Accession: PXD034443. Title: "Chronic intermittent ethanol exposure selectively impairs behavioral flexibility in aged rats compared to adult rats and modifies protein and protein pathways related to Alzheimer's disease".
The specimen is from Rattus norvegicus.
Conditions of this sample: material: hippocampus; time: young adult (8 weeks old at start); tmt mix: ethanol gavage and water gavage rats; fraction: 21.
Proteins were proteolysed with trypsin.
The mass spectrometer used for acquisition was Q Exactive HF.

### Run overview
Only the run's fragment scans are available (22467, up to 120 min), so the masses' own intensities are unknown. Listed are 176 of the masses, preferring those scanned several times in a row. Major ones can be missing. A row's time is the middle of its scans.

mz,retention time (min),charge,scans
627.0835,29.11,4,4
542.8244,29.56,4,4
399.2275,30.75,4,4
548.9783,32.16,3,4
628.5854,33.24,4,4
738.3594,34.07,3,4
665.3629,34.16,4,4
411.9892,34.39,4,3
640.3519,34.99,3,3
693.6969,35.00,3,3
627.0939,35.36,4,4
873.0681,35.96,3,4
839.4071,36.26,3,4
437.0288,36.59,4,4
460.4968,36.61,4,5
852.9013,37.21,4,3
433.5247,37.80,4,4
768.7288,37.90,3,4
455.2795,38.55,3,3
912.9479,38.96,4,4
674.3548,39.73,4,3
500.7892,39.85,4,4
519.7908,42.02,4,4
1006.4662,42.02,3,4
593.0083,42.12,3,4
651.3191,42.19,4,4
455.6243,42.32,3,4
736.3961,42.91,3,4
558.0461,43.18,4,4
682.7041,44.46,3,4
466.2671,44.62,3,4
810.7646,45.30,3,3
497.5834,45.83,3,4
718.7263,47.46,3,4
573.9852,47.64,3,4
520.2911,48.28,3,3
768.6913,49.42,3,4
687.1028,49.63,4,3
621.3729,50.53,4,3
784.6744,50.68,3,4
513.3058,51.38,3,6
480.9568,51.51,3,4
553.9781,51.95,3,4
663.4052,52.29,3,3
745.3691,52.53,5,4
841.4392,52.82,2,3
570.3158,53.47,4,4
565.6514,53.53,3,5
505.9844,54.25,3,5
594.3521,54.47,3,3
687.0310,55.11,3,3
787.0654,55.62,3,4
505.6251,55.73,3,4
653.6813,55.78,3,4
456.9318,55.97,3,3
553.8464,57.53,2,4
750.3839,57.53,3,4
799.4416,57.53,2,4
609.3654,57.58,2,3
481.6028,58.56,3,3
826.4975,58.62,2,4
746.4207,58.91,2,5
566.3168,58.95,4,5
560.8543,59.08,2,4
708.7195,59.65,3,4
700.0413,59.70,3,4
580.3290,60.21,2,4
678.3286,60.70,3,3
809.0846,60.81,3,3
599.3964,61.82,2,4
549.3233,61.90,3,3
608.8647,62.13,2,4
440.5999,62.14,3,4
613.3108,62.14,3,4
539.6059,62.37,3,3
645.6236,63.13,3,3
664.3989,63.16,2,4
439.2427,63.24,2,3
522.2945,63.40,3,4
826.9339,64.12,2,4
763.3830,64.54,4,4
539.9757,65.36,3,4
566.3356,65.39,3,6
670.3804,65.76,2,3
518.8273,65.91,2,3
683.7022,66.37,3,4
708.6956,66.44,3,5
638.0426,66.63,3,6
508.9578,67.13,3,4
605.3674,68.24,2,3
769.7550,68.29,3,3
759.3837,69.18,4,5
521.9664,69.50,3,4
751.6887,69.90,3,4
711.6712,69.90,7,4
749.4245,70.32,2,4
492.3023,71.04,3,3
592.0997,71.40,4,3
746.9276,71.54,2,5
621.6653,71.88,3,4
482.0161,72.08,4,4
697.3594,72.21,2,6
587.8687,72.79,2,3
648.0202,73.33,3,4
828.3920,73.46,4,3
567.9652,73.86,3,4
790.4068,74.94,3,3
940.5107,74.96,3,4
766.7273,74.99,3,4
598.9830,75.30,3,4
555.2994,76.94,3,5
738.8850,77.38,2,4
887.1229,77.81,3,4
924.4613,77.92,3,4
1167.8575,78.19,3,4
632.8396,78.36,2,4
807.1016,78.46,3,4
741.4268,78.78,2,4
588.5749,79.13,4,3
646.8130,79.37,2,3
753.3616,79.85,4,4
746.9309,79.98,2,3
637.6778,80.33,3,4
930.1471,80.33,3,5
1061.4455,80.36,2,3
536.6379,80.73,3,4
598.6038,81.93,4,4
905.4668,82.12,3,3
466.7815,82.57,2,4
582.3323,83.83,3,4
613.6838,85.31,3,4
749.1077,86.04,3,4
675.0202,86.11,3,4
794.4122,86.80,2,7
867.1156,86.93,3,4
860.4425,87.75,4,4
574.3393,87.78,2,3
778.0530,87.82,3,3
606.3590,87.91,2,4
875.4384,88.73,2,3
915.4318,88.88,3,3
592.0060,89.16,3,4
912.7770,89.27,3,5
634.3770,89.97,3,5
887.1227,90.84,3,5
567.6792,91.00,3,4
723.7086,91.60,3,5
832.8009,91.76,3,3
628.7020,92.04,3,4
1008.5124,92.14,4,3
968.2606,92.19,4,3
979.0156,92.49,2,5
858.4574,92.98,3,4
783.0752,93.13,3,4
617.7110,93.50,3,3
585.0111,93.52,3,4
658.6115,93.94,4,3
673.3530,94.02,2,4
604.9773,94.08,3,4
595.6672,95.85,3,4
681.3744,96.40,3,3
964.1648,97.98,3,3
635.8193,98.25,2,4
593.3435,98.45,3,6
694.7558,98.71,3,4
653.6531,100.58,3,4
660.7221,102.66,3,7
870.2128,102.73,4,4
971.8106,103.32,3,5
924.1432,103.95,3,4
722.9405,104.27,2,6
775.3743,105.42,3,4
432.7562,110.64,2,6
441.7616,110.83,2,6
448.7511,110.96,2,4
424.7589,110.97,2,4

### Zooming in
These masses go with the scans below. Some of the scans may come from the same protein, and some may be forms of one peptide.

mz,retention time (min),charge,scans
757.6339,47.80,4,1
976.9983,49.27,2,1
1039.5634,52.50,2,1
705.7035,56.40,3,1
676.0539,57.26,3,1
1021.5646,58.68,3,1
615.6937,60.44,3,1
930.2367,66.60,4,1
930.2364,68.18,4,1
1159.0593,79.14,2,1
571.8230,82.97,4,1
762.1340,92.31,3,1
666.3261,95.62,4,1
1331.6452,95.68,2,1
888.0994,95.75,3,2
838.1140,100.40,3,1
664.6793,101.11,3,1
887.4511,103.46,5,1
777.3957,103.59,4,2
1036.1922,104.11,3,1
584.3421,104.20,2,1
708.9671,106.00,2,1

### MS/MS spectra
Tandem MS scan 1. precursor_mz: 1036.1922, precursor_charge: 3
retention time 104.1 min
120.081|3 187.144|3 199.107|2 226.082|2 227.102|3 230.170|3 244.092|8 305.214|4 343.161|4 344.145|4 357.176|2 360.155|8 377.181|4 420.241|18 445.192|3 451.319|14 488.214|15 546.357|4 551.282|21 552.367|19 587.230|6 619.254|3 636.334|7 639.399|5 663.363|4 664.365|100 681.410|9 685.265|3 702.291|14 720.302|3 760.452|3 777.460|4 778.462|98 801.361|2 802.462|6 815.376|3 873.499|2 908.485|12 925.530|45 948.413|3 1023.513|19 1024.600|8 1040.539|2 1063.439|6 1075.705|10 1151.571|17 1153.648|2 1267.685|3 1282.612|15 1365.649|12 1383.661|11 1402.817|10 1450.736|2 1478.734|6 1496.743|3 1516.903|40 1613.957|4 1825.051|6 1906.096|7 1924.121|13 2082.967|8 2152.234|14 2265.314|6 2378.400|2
Best candidate: [TMTpro]-N[Deamidated]MIPFDQMTIDDLNEVFPETK[TMTpro]
Chance of being right: 99%
Other contenders: none close
Peak annotations: {"120.081": "imm F", "199.107": "int. PE-CO", "227.102": "int. PE", "244.092": "int. DQ", "305.214": "intact tag", "343.161": "int. DLN", "344.145": "int. IDD", "357.176": "int. LNE", "360.155": "int. PFD", "420.241": "b1", "445.192": "int. TIDD", "451.319": "y1", "488.214": "int. PFDQ", "551.282": "b2", "552.367": "y2", "619.254": "int. PFDQM", "664.365": "b3", "681.410": "y3", "720.302": "int. PFDQMT", "760.452": "y4-H2O", "778.462": "y4", "908.485": "b5", "925.530": "y5", "1023.513": "b6", "1024.600": "y6", "1151.571": "b7", "1153.648": "y7", "1267.685": "y8", "1282.612": "b8", "1365.649": "b9-H2O", "1383.661": "b9", "1478.734": "b10-H2O", "1496.743": "b10", "2082.967": "b15"}

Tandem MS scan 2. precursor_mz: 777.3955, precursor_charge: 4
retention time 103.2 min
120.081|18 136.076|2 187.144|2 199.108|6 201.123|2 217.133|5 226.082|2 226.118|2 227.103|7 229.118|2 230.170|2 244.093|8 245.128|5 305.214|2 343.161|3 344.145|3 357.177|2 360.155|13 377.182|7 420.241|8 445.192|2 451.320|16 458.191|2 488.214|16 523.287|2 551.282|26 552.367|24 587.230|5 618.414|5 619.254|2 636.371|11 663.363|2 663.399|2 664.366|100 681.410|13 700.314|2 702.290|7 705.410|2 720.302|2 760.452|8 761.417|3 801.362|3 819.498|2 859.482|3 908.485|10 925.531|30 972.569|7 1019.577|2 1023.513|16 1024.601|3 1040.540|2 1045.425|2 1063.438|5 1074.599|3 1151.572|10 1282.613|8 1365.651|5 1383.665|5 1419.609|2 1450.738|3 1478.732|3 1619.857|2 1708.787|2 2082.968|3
The same neutral mass as scan 1, at another charge. The peaks in common include that scan's b8, b9, b15, y1, y2, y3, y5 and y6.
Best candidate: [TMTpro]-N[Deamidated]MIPFDQMTIDDLNEVFPETK[TMTpro]
Chance of being right: 99%
Other contenders: none close
Peak annotations: {"120.081": "imm F", "199.108": "int. PE-CO", "201.123": "int. ID-CO", "217.133": "int. PF-CO", "227.103": "int. PE", "229.118": "int. ID", "244.093": "int. DQ", "245.128": "int. PF", "305.214": "intact tag", "343.161": "int. DLN", "344.145": "int. IDD", "357.177": "int. LNE", "360.155": "int. PFD", "420.241": "b1", "445.192": "int. TIDD", "451.320": "y1", "458.191": "int. DDLN", "488.214": "int. PFDQ", "523.287": "a2", "551.282": "b2", "552.367": "y2", "619.254": "int. PFDQM", "636.371": "a3", "663.399": "y3-H2O", "664.366": "b3", "681.410": "y3", "720.302": "int. PFDQMT", "760.452": "y4-H2O", "761.417": "b4", "908.485": "b5", "925.531": "y5", "1023.513": "b6", "1024.601": "y6", "1151.572": "b7", "1282.613": "b8", "1365.651": "b9-H2O", "1383.665": "b9", "1478.732": "b10-H2O", "1708.787": "b12-H2O", "2082.968": "b15"}

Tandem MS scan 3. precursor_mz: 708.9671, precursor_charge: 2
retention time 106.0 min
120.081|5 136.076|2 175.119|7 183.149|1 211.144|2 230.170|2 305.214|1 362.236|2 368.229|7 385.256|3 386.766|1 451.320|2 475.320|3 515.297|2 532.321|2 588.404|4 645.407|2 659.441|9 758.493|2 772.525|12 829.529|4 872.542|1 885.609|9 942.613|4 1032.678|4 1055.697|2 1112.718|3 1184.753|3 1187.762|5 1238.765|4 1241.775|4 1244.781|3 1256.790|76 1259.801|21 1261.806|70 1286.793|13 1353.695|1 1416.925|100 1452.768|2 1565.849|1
Best candidate: [TMTpro]-GLLALLFPLR
Chance of being right: 99%
Other contenders: none close
Peak annotations: {"120.081": "imm F", "175.119": "y1", "305.214": "intact tag", "362.236": "b1", "368.229": "y3-NH3", "385.256": "y3", "475.320": "b2", "515.297": "y4-NH3", "532.321": "y4", "588.404": "b3", "645.407": "y5", "659.441": "b4", "758.493": "y6", "772.525": "b5", "829.529": "y7", "885.609": "b6", "942.613": "y8", "1032.678": "b7", "1055.697": "y9", "1416.925": "p"}

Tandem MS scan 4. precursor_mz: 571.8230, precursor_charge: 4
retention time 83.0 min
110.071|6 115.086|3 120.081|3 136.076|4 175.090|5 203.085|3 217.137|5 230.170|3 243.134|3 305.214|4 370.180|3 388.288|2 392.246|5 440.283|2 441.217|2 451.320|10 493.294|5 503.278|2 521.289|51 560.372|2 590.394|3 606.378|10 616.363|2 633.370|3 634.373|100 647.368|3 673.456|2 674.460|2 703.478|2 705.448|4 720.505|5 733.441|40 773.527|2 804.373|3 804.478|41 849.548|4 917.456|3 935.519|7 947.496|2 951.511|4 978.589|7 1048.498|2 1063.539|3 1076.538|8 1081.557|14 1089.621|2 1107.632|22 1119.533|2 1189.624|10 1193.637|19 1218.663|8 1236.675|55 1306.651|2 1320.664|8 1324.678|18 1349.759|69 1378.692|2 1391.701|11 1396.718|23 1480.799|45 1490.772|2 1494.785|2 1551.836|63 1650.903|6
Best candidate: [TMTpro]-SELVAMLEEEELRK[TMTpro]
Chance of being right: 99%
Other contenders: none close
Peak annotations: {"175.090": "int. AM-CO", "203.085": "int. AM", "243.134": "int. EL", "305.214": "intact tag", "392.246": "b1", "451.320": "y1", "493.294": "a2", "503.278": "b2-H2O", "521.289": "b2", "590.394": "y2-NH3", "606.378": "a3", "616.363": "b3-H2O", "634.373": "b3", "703.478": "y3-NH3", "705.448": "a4", "720.505": "y3", "733.441": "b4", "804.478": "b5", "849.548": "y4", "935.519": "b6", "978.589": "y5", "1089.621": "y6-H2O", "1107.632": "y6", "1218.663": "y7-H2O", "1236.675": "y7", "1349.759": "y8", "1480.799": "y9", "1551.836": "y10", "1650.903": "y11"}

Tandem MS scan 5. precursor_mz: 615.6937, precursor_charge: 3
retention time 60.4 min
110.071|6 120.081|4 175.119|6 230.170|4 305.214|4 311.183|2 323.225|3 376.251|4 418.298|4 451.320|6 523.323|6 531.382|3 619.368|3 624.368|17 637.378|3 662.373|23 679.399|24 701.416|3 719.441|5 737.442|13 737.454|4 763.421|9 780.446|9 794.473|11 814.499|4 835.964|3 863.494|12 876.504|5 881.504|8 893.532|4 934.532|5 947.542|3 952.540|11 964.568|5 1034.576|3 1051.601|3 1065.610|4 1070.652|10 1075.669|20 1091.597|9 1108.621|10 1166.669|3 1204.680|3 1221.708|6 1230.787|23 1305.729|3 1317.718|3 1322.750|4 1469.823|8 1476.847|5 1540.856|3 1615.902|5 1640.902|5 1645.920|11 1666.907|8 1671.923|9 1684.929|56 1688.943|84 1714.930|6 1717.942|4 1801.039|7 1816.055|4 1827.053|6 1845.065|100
Best candidate: [TMTpro]-AFTLGSALTPGRPPR
Chance of being right: 99%
Other contenders: none close
Peak annotations: {"120.081": "imm F", "175.119": "y1", "305.214": "intact tag", "311.183": "int. PGR", "376.251": "b1", "523.323": "b2", "624.368": "b3", "662.373": "y6-NH3", "679.399": "y6", "719.441": "b4-H2O", "737.454": "b4", "763.421": "y7-NH3", "780.446": "y7", "794.473": "b5", "863.494": "b6-H2O", "876.504": "y8-NH3", "881.504": "b6", "893.532": "y8", "934.532": "b7-H2O", "947.542": "y9-NH3", "952.540": "b7", "964.568": "y9", "1034.576": "y10-NH3", "1051.601": "y10", "1091.597": "y11-NH3", "1108.621": "y11", "1166.669": "b9", "1204.680": "y12-NH3", "1221.708": "y12", "1305.729": "y13-NH3", "1322.750": "y13", "1469.823": "y14", "1476.847": "b12", "1845.065": "p"}

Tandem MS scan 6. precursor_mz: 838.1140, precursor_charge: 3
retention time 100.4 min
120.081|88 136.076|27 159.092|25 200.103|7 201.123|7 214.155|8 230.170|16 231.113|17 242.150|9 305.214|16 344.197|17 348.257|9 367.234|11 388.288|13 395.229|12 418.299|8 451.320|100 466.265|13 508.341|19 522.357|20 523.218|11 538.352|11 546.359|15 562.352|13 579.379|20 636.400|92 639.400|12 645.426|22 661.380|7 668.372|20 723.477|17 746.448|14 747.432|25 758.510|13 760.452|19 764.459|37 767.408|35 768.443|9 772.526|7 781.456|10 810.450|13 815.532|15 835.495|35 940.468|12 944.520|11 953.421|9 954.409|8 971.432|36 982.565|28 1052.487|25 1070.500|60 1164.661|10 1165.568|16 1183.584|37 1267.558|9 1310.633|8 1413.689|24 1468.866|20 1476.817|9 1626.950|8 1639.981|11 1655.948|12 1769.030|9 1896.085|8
Best candidate: QLGLAEDEDVLFTVFAQGQK[TMTpro]
Chance of being right: 99%
Other contenders: none close
Peak annotations: {"120.081": "imm F", "200.103": "int. AQ", "201.123": "int. TV", "214.155": "a2", "242.150": "b2", "305.214": "intact tag", "395.229": "b4-NH3", "451.320": "y1", "466.265": "b5-NH3", "562.352": "y2-NH3", "579.379": "y2", "636.400": "y3", "746.448": "y4-H2O", "747.432": "y4-NH3", "764.459": "y4", "835.495": "y5", "953.421": "b9-H2O", "954.409": "b9-NH3", "971.432": "b9", "982.565": "y6", "1052.487": "b10-H2O", "1070.500": "b10", "1164.661": "y8-H2O", "1165.568": "b11-H2O", "1183.584": "b11", "1413.689": "b13-H2O"}

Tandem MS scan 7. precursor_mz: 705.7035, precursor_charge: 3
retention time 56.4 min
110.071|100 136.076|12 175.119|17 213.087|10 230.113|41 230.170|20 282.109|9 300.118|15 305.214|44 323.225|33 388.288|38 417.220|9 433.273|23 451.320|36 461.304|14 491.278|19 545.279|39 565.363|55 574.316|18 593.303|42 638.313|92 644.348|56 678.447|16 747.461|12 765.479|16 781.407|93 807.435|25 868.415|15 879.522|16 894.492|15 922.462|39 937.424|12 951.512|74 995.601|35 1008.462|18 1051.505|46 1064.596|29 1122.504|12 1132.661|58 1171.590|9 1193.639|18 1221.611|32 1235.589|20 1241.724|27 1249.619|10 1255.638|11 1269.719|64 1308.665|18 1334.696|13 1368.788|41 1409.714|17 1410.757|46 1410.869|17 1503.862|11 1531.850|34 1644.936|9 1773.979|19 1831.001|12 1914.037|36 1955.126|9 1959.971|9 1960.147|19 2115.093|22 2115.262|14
Best candidate: [TMTpro]-QC[Carbamidomethyl]LTDELGLHVQQNR
Chance of being right: 99%
Other contenders: none close
Peak annotations: {"110.071": "imm H", "175.119": "y1", "305.214": "intact tag", "417.220": "y3", "433.273": "b1", "545.279": "y4", "593.303": "b2", "644.348": "y5", "781.407": "y6", "807.435": "b4", "894.492": "y7", "922.462": "b5", "951.512": "y8", "1051.505": "b6", "1064.596": "y9", "1193.639": "y10", "1221.611": "b8", "1308.665": "y11", "1334.696": "b9", "1409.714": "y12", "2115.093": "p"}

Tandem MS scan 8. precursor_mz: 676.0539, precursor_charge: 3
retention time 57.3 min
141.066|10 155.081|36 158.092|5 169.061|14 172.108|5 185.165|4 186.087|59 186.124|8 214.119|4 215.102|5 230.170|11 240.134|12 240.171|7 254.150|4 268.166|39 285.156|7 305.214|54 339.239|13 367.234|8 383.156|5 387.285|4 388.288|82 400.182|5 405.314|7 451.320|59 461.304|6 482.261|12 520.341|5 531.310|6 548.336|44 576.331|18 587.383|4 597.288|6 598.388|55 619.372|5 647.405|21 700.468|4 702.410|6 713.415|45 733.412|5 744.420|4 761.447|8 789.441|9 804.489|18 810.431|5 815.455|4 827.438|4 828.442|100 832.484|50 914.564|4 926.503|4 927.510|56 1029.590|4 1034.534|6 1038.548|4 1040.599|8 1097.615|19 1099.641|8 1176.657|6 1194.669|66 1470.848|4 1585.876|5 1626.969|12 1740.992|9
Best candidate: ANVDK[TMTpro]PGLVDDFK[TMTpro]
Chance of being right: 99%
Other contenders: none close
Peak annotations: {"155.081": "int. PG", "158.092": "a2", "169.061": "b2-NH3", "186.087": "b2", "186.124": "int. NV-CO", "214.119": "int. NV", "215.102": "int. VD", "268.166": "int. PGL", "285.156": "b3", "305.214": "intact tag", "367.234": "int. PGLV", "383.156": "b4-NH3", "400.182": "b4", "451.320": "y1", "482.261": "int. PGLVD", "520.341": "int. DK[TMTpro]-CO", "548.336": "int. DK[TMTpro]", "587.383": "int. K[TMTpro]PG", "597.288": "int. PGLVDD", "598.388": "y2", "647.405": "int. VDK[TMTpro]", "700.468": "int. K[TMTpro]PGL", "702.410": "int. DK[TMTpro]PG", "713.415": "y3", "761.447": "int. NVDK[TMTpro]", "804.489": "a5", "810.431": "y4-H2O", "815.455": "b5-NH3", "828.442": "y4", "832.484": "b5", "927.510": "y5", "1040.599": "y6", "1097.615": "y7", "1099.641": "b8", "1176.657": "y8-H2O", "1194.669": "y8", "1626.969": "y9"}

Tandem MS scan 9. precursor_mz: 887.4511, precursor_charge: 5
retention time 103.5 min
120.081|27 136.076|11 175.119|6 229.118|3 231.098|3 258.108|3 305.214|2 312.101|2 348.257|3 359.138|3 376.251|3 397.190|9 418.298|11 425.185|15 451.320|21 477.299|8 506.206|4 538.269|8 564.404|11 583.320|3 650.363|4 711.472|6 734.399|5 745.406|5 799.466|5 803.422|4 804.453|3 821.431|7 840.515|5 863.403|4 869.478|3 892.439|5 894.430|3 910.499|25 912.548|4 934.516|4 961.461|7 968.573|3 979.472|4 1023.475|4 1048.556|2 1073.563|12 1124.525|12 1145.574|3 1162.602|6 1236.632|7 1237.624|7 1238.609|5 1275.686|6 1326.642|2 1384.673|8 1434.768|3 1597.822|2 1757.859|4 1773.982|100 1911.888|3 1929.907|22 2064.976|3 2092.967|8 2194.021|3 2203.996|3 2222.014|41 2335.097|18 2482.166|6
Best candidate: [TMTpro]-ATPPQIVNGDHYC[Carbamidomethyl]GDYELFVEAVEQNTLQEFLK[TMTpro]
Chance of being right: 99%
Other contenders: none close
Peak annotations: {"120.081": "imm F", "136.076": "imm Y", "229.118": "int. VE", "258.108": "int. EQ", "305.214": "intact tag", "348.257": "a1", "376.251": "b1", "451.320": "y1", "477.299": "b2", "564.404": "y2", "711.472": "y3", "799.466": "b5", "840.515": "y4", "912.548": "b6", "968.573": "y5", "1434.768": "b11", "1597.822": "b12", "1757.859": "b13", "1911.888": "b15-H2O", "1929.907": "b15", "2064.976": "a16", "2092.967": "b16", "2194.021": "a17", "2203.996": "b17-H2O", "2222.014": "b17", "2335.097": "b18", "2482.166": "b19"}

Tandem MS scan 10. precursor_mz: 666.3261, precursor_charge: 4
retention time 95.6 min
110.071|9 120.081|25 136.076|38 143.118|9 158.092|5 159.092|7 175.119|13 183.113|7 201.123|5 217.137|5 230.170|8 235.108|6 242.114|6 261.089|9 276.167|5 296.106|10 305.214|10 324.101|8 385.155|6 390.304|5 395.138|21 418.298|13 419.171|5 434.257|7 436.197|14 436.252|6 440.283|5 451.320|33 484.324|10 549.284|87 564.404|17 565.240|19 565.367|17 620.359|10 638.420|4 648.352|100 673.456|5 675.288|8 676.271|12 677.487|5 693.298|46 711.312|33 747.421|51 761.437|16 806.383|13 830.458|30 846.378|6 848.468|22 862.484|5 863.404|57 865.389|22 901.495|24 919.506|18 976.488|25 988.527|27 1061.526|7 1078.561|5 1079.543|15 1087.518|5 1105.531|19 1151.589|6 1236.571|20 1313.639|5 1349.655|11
Best candidate: [TMTpro]-EDVVTAC[Carbamidomethyl]YALMELGIQEC[Carbamidomethyl]TR
Chance of being right: 99%
Other contenders: none close
Peak annotations: {"136.076": "imm Y", "158.092": "y1-NH3", "175.119": "y1", "183.113": "int. VT-H2O", "201.123": "int. VT", "235.108": "int. YA", "261.089": "int. ME", "276.167": "y2", "296.106": "int. C[Carbamidomethyl]Y-CO", "305.214": "intact tag", "324.101": "int. C[Carbamidomethyl]Y", "395.138": "int. AC[Carbamidomethyl]Y", "419.171": "y3-NH3", "434.257": "b1", "436.197": "y3", "549.284": "b2", "565.240": "y4", "620.359": "a3", "648.352": "b3", "675.288": "y5-H2O", "676.271": "y5-NH3", "693.298": "y5", "747.421": "b4", "806.383": "y6", "830.458": "b5-H2O", "846.378": "y7-NH3", "848.468": "b5", "863.404": "y7", "901.495": "b6-H2O", "919.506": "b6", "976.488": "y8", "1061.526": "b7-H2O", "1079.543": "b7", "1087.518": "y9-H2O", "1105.531": "y9", "1236.571": "y10", "1313.639": "b9", "1349.655": "y11"}

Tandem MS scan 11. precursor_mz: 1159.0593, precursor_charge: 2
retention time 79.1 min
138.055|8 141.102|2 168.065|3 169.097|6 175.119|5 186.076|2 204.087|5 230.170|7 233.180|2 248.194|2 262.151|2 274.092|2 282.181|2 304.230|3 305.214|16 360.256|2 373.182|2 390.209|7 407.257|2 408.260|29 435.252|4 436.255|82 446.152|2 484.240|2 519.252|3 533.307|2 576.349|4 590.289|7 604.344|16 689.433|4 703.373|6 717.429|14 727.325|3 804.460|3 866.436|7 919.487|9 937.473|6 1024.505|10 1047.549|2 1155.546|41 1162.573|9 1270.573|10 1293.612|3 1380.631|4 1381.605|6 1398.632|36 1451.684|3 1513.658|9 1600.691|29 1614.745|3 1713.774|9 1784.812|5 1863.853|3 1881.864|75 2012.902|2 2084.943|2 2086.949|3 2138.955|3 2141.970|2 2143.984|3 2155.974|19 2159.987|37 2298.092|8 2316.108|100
Best candidate: [TMTpro]-MPAISDQDMSAYLAEQSR
Chance of being right: 99%
Other contenders: none close
Peak annotations: {"141.102": "int. PA-CO", "169.097": "int. PA", "175.119": "y1", "262.151": "y2", "282.181": "int. PAI", "305.214": "intact tag", "373.182": "y3-NH3", "390.209": "y3", "408.260": "a1", "436.255": "b1", "446.152": "int. SDQD", "484.240": "int. PAISD", "519.252": "y4", "533.307": "b2", "576.349": "a3", "590.289": "y5", "604.344": "b3", "689.433": "a4", "703.373": "y6", "717.429": "b4", "804.460": "b5", "866.436": "y7", "919.487": "b6", "937.473": "y8", "1024.505": "y9", "1047.549": "b7", "1155.546": "y10", "1162.573": "b8", "1270.573": "y11", "1293.612": "b9", "1381.605": "y12-NH3", "1398.632": "y12", "1451.684": "b11", "1513.658": "y13", "1600.691": "y14", "1614.745": "b12", "1713.774": "y15", "1784.812": "y16", "1863.853": "y17-H2O", "1881.864": "y17"}

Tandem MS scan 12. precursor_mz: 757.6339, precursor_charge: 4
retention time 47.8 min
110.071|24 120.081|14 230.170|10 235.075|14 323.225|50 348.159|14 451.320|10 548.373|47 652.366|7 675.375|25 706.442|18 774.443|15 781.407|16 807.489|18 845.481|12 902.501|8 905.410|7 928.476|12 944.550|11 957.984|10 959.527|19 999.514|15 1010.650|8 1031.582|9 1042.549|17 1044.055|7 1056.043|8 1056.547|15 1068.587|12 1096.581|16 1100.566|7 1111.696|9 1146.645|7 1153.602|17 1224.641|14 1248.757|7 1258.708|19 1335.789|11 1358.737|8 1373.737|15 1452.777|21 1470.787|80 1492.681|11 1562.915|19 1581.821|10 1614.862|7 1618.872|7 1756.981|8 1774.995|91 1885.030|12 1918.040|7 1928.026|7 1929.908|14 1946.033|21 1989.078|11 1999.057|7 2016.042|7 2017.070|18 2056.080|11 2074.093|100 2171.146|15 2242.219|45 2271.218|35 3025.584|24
Best candidate: no peptide assigned

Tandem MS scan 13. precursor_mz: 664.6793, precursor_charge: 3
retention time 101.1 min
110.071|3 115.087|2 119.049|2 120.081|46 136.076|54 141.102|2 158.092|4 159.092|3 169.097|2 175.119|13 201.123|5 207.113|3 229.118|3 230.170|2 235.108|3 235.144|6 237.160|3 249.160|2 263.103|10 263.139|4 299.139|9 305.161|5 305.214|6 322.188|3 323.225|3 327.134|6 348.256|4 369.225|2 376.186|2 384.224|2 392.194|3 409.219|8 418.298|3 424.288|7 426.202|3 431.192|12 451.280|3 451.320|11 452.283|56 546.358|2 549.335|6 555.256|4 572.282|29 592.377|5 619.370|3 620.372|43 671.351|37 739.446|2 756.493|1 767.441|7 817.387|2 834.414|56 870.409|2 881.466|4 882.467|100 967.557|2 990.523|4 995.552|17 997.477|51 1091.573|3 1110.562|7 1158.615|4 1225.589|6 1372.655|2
Best candidate: [TMTpro]-FPAFDIYYVYSFR
Chance of being right: 99%
Other contenders: none close
Peak annotations: {"120.081": "imm F", "136.076": "imm Y", "141.102": "int. PA-CO", "158.092": "y1-NH3", "169.097": "int. PA", "175.119": "y1", "201.123": "int. DI-CO", "207.113": "int. SF-CO", "229.118": "int. DI", "235.108": "int. SF", "235.144": "int. YV-CO", "263.103": "int. FD", "263.139": "int. YV", "299.139": "int. YY-CO", "305.161": "y2-NH3", "305.214": "intact tag", "322.188": "y2", "327.134": "int. YY", "376.186": "int. FDI", "392.194": "y3-NH3", "409.219": "y3", "424.288": "a1", "426.202": "int. YYV", "431.192": "int. PAFD", "452.283": "b1", "549.335": "b2", "555.256": "y4-NH3", "572.282": "y4", "592.377": "a3", "620.372": "b3", "671.351": "y5", "739.446": "a4", "767.441": "b4", "817.387": "y6-NH3", "834.414": "y6", "882.467": "b5", "967.557": "a6", "995.552": "b6", "997.477": "y7", "1110.562": "y8", "1158.615": "b7", "1225.589": "y9", "1372.655": "y10"}

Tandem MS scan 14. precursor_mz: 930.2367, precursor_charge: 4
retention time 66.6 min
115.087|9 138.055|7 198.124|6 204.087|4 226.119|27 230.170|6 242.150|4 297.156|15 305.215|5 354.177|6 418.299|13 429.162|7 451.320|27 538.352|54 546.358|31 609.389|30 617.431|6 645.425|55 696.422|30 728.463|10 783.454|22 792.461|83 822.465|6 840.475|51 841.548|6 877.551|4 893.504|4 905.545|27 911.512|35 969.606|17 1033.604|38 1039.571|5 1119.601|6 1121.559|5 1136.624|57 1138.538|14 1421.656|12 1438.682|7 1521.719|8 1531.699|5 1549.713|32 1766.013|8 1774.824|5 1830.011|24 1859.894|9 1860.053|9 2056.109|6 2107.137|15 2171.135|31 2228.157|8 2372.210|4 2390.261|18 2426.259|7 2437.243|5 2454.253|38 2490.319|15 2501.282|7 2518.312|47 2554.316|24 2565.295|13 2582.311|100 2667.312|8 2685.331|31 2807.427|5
Best candidate: [TMTpro]-LQVM[Oxidation]IQPSEDIVRPEN[Deamidated]GPEQPQAGSSASK[TMTpro]
Chance of being right: 95%
Other contenders: none close
Peak annotations: {"198.124": "int. QP-CO", "226.119": "int. QP", "242.150": "int. IQ", "297.156": "int. PQA", "305.215": "intact tag", "354.177": "int. QPQ", "418.299": "b1", "429.162": "int. PSED", "451.320": "y1", "538.352": "y2", "546.358": "b2", "609.389": "y3", "617.431": "a3", "645.425": "b3", "696.422": "y4", "728.463": "b4-CH4SO", "783.454": "y5", "792.461": "b4", "822.465": "y6-H2O", "840.475": "y6", "841.548": "b5-CH4SO", "877.551": "a5", "893.504": "y7-H2O", "905.545": "b5", "911.512": "y7", "969.606": "b6-CH4SO", "1033.604": "b6", "1039.571": "y8", "1119.601": "y9-NH3", "1136.624": "y9", "1766.013": "b13-CH4SO", "1830.011": "b13", "2056.109": "b15", "2107.137": "b16-CH4SO", "2171.135": "b16", "2228.157": "b17", "2372.210": "y20", "2390.261": "b19-CH4SO", "2426.259": "a19", "2437.243": "b19-NH3", "2454.253": "b19", "2518.312": "b20-CH4SO", "2554.316": "a20", "2565.295": "b20-NH3", "2582.311": "b20", "2667.312": "y23-H2O", "2685.331": "y23", "2807.427": "b22"}

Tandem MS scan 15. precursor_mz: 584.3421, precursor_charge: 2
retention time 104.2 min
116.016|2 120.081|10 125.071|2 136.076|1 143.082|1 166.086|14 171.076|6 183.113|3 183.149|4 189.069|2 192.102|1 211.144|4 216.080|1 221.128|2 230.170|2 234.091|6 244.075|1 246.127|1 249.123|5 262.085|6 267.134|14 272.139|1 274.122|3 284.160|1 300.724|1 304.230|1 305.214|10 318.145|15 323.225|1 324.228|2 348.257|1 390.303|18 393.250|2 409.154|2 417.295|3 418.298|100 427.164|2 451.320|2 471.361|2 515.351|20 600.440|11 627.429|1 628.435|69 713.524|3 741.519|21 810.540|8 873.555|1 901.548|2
Best candidate: [TMTpro]-IPILC[Carbamidomethyl]TF
Chance of being right: 98%
Other contenders: none close
Peak annotations: {"120.081": "imm F", "166.086": "y1", "183.149": "int. PI-CO", "211.144": "int. PI", "234.091": "int. C[Carbamidomethyl]T-CO", "244.075": "int. C[Carbamidomethyl]T-H2O", "246.127": "int. LC[Carbamidomethyl]-CO", "249.123": "y2-H2O", "262.085": "int. C[Carbamidomethyl]T", "267.134": "y2", "274.122": "int. LC[Carbamidomethyl]", "305.214": "intact tag", "324.228": "int. PIL", "390.303": "a1", "409.154": "y3-H2O", "418.298": "b1", "427.164": "y3", "515.351": "b2", "600.440": "a3", "628.435": "b3", "713.524": "a4", "741.519": "b4", "873.555": "a5", "901.548": "b5"}

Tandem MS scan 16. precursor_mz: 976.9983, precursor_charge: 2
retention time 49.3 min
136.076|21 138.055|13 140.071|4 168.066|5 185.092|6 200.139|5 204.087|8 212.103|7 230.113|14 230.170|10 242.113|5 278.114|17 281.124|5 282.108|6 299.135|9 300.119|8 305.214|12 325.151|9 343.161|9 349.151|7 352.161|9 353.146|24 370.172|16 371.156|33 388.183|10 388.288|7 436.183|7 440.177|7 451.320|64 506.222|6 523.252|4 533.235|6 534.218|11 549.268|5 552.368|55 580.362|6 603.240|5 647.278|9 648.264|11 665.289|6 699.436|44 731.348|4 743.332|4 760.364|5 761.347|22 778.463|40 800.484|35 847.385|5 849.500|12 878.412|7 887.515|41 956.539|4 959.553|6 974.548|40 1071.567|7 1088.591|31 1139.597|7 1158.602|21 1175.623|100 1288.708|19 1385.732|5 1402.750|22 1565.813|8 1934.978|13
Best candidate: QTSAYNISNSSTFTK[TMTpro]
Chance of being right: 99%
Other contenders: none close
Peak annotations: {"136.076": "imm Y", "212.103": "b2-H2O", "230.113": "b2", "278.114": "int. YN", "299.135": "b3-H2O", "300.119": "b3-NH3", "305.214": "intact tag", "349.151": "int. AYN", "370.172": "b4-H2O", "371.156": "b4-NH3", "388.183": "b4", "436.183": "int. SAYN", "451.320": "y1", "533.235": "b5-H2O", "534.218": "b5-NH3", "552.368": "y2", "647.278": "b6-H2O", "648.264": "b6-NH3", "665.289": "b6", "699.436": "y3", "760.364": "b7-H2O", "761.347": "b7-NH3", "800.484": "y4", "887.515": "y5", "956.539": "y6-H2O", "974.548": "y6", "1071.567": "y7-NH3", "1088.591": "y7", "1158.602": "y8-NH3", "1175.623": "y8", "1288.708": "y9", "1385.732": "y10-NH3", "1402.750": "y10", "1565.813": "y11"}

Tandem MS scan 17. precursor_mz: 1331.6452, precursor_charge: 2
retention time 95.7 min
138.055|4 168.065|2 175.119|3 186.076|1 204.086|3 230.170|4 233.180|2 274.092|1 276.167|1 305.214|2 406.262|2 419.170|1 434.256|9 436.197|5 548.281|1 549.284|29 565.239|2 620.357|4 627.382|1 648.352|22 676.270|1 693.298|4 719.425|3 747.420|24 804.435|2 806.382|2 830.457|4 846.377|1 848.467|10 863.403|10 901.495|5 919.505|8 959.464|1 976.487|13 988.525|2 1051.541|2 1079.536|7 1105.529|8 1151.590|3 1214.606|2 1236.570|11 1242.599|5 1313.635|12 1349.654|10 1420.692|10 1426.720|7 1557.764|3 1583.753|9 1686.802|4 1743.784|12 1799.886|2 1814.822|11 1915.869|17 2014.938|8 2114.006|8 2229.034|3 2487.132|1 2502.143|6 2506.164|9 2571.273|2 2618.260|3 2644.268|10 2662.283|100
Same neutral mass as scan 10, in a different charge state and at about the same time. Shared peaks include scan 10's y4, y5, y6, y7, y8, y9, y10 and y11.
Best candidate: [TMTpro]-EDVVTAC[Carbamidomethyl]YALMELGIQEC[Carbamidomethyl]TR
Chance of being right: 99%
Other contenders: none close
Peak annotations: {"175.119": "y1", "276.167": "y2", "305.214": "intact tag", "406.262": "a1", "419.170": "y3-NH3", "434.256": "b1", "436.197": "y3", "549.284": "b2", "565.239": "y4", "620.357": "a3", "648.352": "b3", "676.270": "y5-NH3", "693.298": "y5", "719.425": "a4", "747.420": "b4", "806.382": "y6", "830.457": "b5-H2O", "846.377": "y7-NH3", "848.467": "b5", "863.403": "y7", "901.495": "b6-H2O", "919.505": "b6", "959.464": "y8-NH3", "976.487": "y8", "1051.541": "a7", "1079.536": "b7", "1105.529": "y9", "1214.606": "a8", "1236.570": "y10", "1242.599": "b8", "1313.635": "b9", "1349.654": "y11", "1420.692": "y12", "1426.720": "b10", "1557.764": "b11", "1583.753": "y13", "1686.802": "b12", "1743.784": "y14", "1799.886": "b13", "1814.822": "y15", "1915.869": "y16", "2014.938": "y17", "2114.006": "y18", "2229.034": "y19", "2662.283": "p"}

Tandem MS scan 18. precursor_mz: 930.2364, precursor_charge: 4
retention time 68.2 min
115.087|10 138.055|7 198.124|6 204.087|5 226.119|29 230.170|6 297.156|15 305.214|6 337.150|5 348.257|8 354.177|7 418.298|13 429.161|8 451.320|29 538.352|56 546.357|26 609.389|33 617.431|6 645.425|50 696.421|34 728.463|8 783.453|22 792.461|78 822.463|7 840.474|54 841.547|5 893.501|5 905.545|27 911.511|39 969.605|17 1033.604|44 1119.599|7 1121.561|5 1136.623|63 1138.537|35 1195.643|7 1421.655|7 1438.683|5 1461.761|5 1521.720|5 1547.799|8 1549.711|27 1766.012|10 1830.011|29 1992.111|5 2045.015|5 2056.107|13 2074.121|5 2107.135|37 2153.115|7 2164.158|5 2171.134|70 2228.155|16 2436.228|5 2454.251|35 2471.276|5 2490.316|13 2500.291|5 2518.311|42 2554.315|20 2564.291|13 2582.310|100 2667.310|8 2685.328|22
Same precursor as scan 14, but 2 min later. Recurring here: that scan's y2, y3, y4, y5, y6, y7, y9 and y23.
Best candidate: [TMTpro]-LQVM[Oxidation]IQPSEDIVRPEN[Deamidated]GPEQPQAGSSASK[TMTpro]
Chance of being right: 95%
Other contenders: none close
Peak annotations: {"198.124": "int. QP-CO", "226.119": "int. QP", "297.156": "int. PQA", "305.214": "intact tag", "354.177": "int. QPQ", "418.298": "b1", "429.161": "int. PSED", "451.320": "y1", "538.352": "y2", "546.357": "b2", "609.389": "y3", "617.431": "a3", "645.425": "b3", "696.421": "y4", "728.463": "b4-CH4SO", "783.453": "y5", "792.461": "b4", "822.463": "y6-H2O", "840.474": "y6", "841.547": "b5-CH4SO", "893.501": "y7-H2O", "905.545": "b5", "911.511": "y7", "969.605": "b6-CH4SO", "1033.604": "b6", "1119.599": "y9-NH3", "1136.623": "y9", "1461.761": "b10", "1547.799": "y13", "1766.012": "b13-CH4SO", "1830.011": "b13", "1992.111": "b15-CH4SO", "2045.015": "y17", "2056.107": "b15", "2107.135": "b16-CH4SO", "2153.115": "b16-H2O", "2164.158": "b17-CH4SO", "2171.134": "b16", "2228.155": "b17", "2436.228": "b19-H2O", "2454.251": "b19", "2518.311": "b20-CH4SO", "2554.315": "a20", "2564.291": "b20-H2O", "2582.310": "b20", "2667.310": "y23-H2O", "2685.328": "y23"}

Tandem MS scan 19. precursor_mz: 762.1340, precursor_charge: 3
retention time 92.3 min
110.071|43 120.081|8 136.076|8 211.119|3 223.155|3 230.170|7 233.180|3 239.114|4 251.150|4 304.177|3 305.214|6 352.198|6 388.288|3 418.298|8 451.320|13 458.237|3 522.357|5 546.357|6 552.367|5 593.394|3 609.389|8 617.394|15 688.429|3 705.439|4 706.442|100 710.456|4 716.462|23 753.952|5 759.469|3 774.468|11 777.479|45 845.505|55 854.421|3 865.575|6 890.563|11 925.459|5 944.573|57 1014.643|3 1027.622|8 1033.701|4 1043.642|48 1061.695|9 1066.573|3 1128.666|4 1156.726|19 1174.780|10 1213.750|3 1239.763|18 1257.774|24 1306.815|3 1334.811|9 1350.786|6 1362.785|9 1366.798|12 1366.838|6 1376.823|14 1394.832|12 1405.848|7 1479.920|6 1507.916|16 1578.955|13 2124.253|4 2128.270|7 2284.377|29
Best candidate: [TMTpro]-LQAVEVVITHLAPGTK[TMTpro]
Chance of being right: 99%
Other contenders: none close
Peak annotations: {"110.071": "imm H", "211.119": "int. TH-CO", "223.155": "int. HL-CO", "239.114": "int. TH", "251.150": "int. HL", "305.214": "intact tag", "352.198": "int. ITH", "418.298": "b1", "451.320": "y1", "546.357": "b2", "552.367": "y2", "609.389": "y3", "617.394": "b3", "688.429": "y4-H2O", "706.442": "y4", "716.462": "b4", "759.469": "y5-H2O", "777.479": "y5", "845.505": "b5", "890.563": "y6", "944.573": "b6", "1027.622": "y7", "1043.642": "b7", "1128.666": "y8", "1156.726": "b8", "1239.763": "b9-H2O", "1257.774": "b9", "1366.838": "a10", "1376.823": "b10-H2O", "1394.832": "b10", "1479.920": "a11", "1507.916": "b11", "1578.955": "b12", "2284.377": "p"}

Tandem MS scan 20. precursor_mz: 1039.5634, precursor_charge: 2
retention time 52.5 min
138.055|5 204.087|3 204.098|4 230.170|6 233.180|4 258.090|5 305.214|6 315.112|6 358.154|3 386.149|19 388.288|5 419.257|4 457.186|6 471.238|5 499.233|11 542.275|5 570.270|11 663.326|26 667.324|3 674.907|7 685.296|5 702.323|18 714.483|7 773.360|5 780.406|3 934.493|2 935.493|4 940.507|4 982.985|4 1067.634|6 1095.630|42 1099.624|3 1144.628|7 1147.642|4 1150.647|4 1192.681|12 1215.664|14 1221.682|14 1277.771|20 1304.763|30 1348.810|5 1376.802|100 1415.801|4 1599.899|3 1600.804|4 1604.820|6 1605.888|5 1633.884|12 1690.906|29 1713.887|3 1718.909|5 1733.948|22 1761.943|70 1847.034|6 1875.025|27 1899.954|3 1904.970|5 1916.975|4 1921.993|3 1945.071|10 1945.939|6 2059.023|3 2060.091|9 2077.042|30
Best candidate: [TMTpro]-NEDK[TMTpro]PIAPC[Carbamidomethyl]GAIAN
Chance of being right: 99%
Other contenders: none close
Peak annotations: {"204.098": "y2", "258.090": "int. PC[Carbamidomethyl]", "305.214": "intact tag", "315.112": "int. PC[Carbamidomethyl]G", "386.149": "int. APC[Carbamidomethyl]G", "419.257": "b1", "499.233": "int. PC[Carbamidomethyl]GAI", "570.270": "int. PC[Carbamidomethyl]GAIA", "663.326": "b3", "685.296": "y7-NH3", "702.323": "y7", "714.483": "int. K[TMTpro]PIA", "773.360": "y8", "1067.634": "a4", "1095.630": "b4", "1192.681": "b5", "1348.810": "a7", "1376.802": "b7", "1415.801": "y11", "1605.888": "a9", "1633.884": "b9", "1690.906": "b10", "1733.948": "a11", "1761.943": "b11", "1847.034": "a12", "1875.025": "b12"}

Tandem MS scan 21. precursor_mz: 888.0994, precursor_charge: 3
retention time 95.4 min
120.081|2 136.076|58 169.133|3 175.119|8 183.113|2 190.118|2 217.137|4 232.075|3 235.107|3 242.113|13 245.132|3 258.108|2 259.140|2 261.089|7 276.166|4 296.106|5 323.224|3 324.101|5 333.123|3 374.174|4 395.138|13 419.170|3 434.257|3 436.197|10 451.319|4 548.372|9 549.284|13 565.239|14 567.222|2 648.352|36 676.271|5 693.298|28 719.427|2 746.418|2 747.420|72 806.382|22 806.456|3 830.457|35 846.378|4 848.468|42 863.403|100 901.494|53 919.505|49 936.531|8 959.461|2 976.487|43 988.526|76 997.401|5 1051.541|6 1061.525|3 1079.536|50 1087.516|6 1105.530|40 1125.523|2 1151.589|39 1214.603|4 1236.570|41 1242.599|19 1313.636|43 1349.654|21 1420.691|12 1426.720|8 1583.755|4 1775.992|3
The same neutral mass as scan 17, at another charge and at about the same time. Shared peaks include that scan's y6, y7, y8, y9, y10, y11, y12 and y13.
Best candidate: [TMTpro]-EDVVTAC[Carbamidomethyl]YALMELGIQEC[Carbamidomethyl]TR
Chance of being right: 99%
Other contenders: none close
Peak annotations: {"136.076": "imm Y", "175.119": "y1", "217.137": "int. LM-CO", "232.075": "int. AC[Carbamidomethyl]", "235.107": "int. YA", "245.132": "int. LM", "258.108": "int. QE", "259.140": "y2-NH3", "261.089": "int. ME", "276.166": "y2", "296.106": "int. C[Carbamidomethyl]Y-CO", "324.101": "int. C[Carbamidomethyl]Y", "333.123": "int. TAC[Carbamidomethyl]", "374.174": "int. LME", "395.138": "int. AC[Carbamidomethyl]Y", "419.170": "y3-NH3", "434.257": "b1", "436.197": "y3", "549.284": "b2", "565.239": "y4", "648.352": "b3", "676.271": "y5-NH3", "693.298": "y5", "719.427": "a4", "747.420": "b4", "806.382": "y6", "830.457": "b5-H2O", "846.378": "y7-NH3", "848.468": "b5", "863.403": "y7", "901.494": "b6-H2O", "919.505": "b6", "959.461": "y8-NH3", "976.487": "y8", "1051.541": "a7", "1061.525": "b7-H2O", "1079.536": "b7", "1087.516": "y9-H2O", "1105.530": "y9", "1214.603": "a8", "1236.570": "y10", "1242.599": "b8", "1313.636": "b9", "1349.654": "y11", "1420.691": "y12", "1426.720": "b10", "1583.755": "y13"}

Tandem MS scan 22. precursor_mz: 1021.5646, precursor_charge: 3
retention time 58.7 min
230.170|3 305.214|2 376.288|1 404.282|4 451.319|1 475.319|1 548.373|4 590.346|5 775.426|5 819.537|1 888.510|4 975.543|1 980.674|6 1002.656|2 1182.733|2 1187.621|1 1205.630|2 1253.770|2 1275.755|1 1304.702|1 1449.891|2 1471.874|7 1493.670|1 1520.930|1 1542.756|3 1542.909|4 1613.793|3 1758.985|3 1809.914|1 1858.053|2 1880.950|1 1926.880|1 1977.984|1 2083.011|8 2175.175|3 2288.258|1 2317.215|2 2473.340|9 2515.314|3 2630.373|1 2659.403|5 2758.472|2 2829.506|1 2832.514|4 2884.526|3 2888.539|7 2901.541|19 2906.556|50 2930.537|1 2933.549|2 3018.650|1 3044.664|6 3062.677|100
Best candidate: [TMTpro]-VADGQISTEVSEAPVASDK[TMTpro]PK[TMTpro], carrying a sodium ion in place of a proton (+21.982 Da) at an undetermined site
Chance of being right: 90%
Other contenders: none close
Peak annotations: {"305.214": "intact tag", "376.288": "a1", "404.282": "b1", "451.319": "y1", "475.319": "b2", "548.373": "y2", "590.346": "b3", "775.426": "b5", "888.510": "b6", "975.543": "b7", "980.674": "y3", "1182.733": "y5", "1187.621": "b9-H2O", "1205.630": "b9", "1253.770": "y6", "1304.702": "b10", "1449.891": "y8", "1520.930": "y9", "1542.756": "b12", "1613.793": "b13", "1758.985": "y11", "1809.914": "b15", "1858.053": "y12", "1880.950": "b16", "2083.011": "b18", "2175.175": "y15", "2288.258": "y16", "2473.340": "y18", "2515.314": "b19", "2659.403": "y20", "3062.677": "p"}

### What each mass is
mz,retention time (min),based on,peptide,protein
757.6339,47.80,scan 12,unassigned,-
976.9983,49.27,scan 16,QTSAYNISNSSTFTK[TMTpro],Plxna1
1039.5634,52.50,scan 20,[TMTpro]-NEDK[TMTpro]PIAPC[Carbamidomethyl]GAIAN,Tmem30a
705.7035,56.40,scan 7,[TMTpro]-QC[Carbamidomethyl]LTDELGLHVQQNR,a variant or close relative of Sbf1
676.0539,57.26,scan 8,ANVDK[TMTpro]PGLVDDFK[TMTpro],Atp5pd
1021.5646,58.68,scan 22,[TMTpro]-VADGQISTEVSEAPVASDK[TMTpro]PK[TMTpro] with a sodium ion in place of a proton (+21.982 Da); the site is not settled,Slc6a1
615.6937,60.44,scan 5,[TMTpro]-AFTLGSALTPGRPPR,Sbf1
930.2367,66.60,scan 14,[TMTpro]-LQVM[Oxidation]IQPSEDIVRPEN[Deamidated]GPEQPQAGSSASK[TMTpro],Slc6a1
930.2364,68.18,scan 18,[TMTpro]-LQVM[Oxidation]IQPSEDIVRPEN[Deamidated]GPEQPQAGSSASK[TMTpro],Slc6a1
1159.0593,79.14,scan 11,[TMTpro]-MPAISDQDMSAYLAEQSR,Plxna1
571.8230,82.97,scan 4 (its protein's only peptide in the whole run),[TMTpro]-SELVAMLEEEELRK[TMTpro],Arl1 (rests on one peptide)
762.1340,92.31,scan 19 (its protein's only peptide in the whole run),[TMTpro]-LQAVEVVITHLAPGTK[TMTpro],Carhsp1 (rests on one peptide)
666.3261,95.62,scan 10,[TMTpro]-EDVVTAC[Carbamidomethyl]YALMELGIQEC[Carbamidomethyl]TR,Ncdn
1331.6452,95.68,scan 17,[TMTpro]-EDVVTAC[Carbamidomethyl]YALMELGIQEC[Carbamidomethyl]TR,Ncdn
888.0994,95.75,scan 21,[TMTpro]-EDVVTAC[Carbamidomethyl]YALMELGIQEC[Carbamidomethyl]TR,Ncdn
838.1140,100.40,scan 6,QLGLAEDEDVLFTVFAQGQK[TMTpro],Plxna1
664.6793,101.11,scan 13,[TMTpro]-FPAFDIYYVYSFR,Plxna1
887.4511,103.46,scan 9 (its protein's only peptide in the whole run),[TMTpro]-ATPPQIVNGDHYC[Carbamidomethyl]GDYELFVEAVEQNTLQEFLK[TMTpro],Sh3bgrl3 (rests on one peptide)
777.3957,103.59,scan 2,[TMTpro]-N[Deamidated]MIPFDQMTIDDLNEVFPETK[TMTpro],Atp5pd
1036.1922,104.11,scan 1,[TMTpro]-N[Deamidated]MIPFDQMTIDDLNEVFPETK[TMTpro],Atp5pd
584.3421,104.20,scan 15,[TMTpro]-IPILC[Carbamidomethyl]TF,Ncdn
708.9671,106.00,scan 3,[TMTpro]-GLLALLFPLR,Sbf1

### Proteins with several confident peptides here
- Scans 1, 2 and 8: 2 peptides of ATP synthase peripheral stalk subunit d, mitochondrial (Atp5pd, P31399). These scans cover residues 59-71 and 124-144 of its 161 residues.
- Scans 3, 5 and 7: 3 peptides of SET binding factor 1 (Sbf1, M0RAP5) or of its close relatives.
- Scans 6, 11, 13 and 16: 4 peptides of Plexin-A1 (Plxna1, A0A8I6AGW9). These scans cover residues 338-350, 426-445, 1703-1717 and 1922-1939 of its 1995 residues.
- Scans 10, 15, 17 and 21: 2 peptides of Neurochondrin (Ncdn, O35095). These scans cover residues 130-136 and 331-350 of its 729 residues.
- Scans 14, 18 and 22: 2 peptides of Sodium- and chloride-dependent GABA transporter 1 (Slc6a1, P23978). These scans cover residues 8-28 and 567-595 of its 599 residues.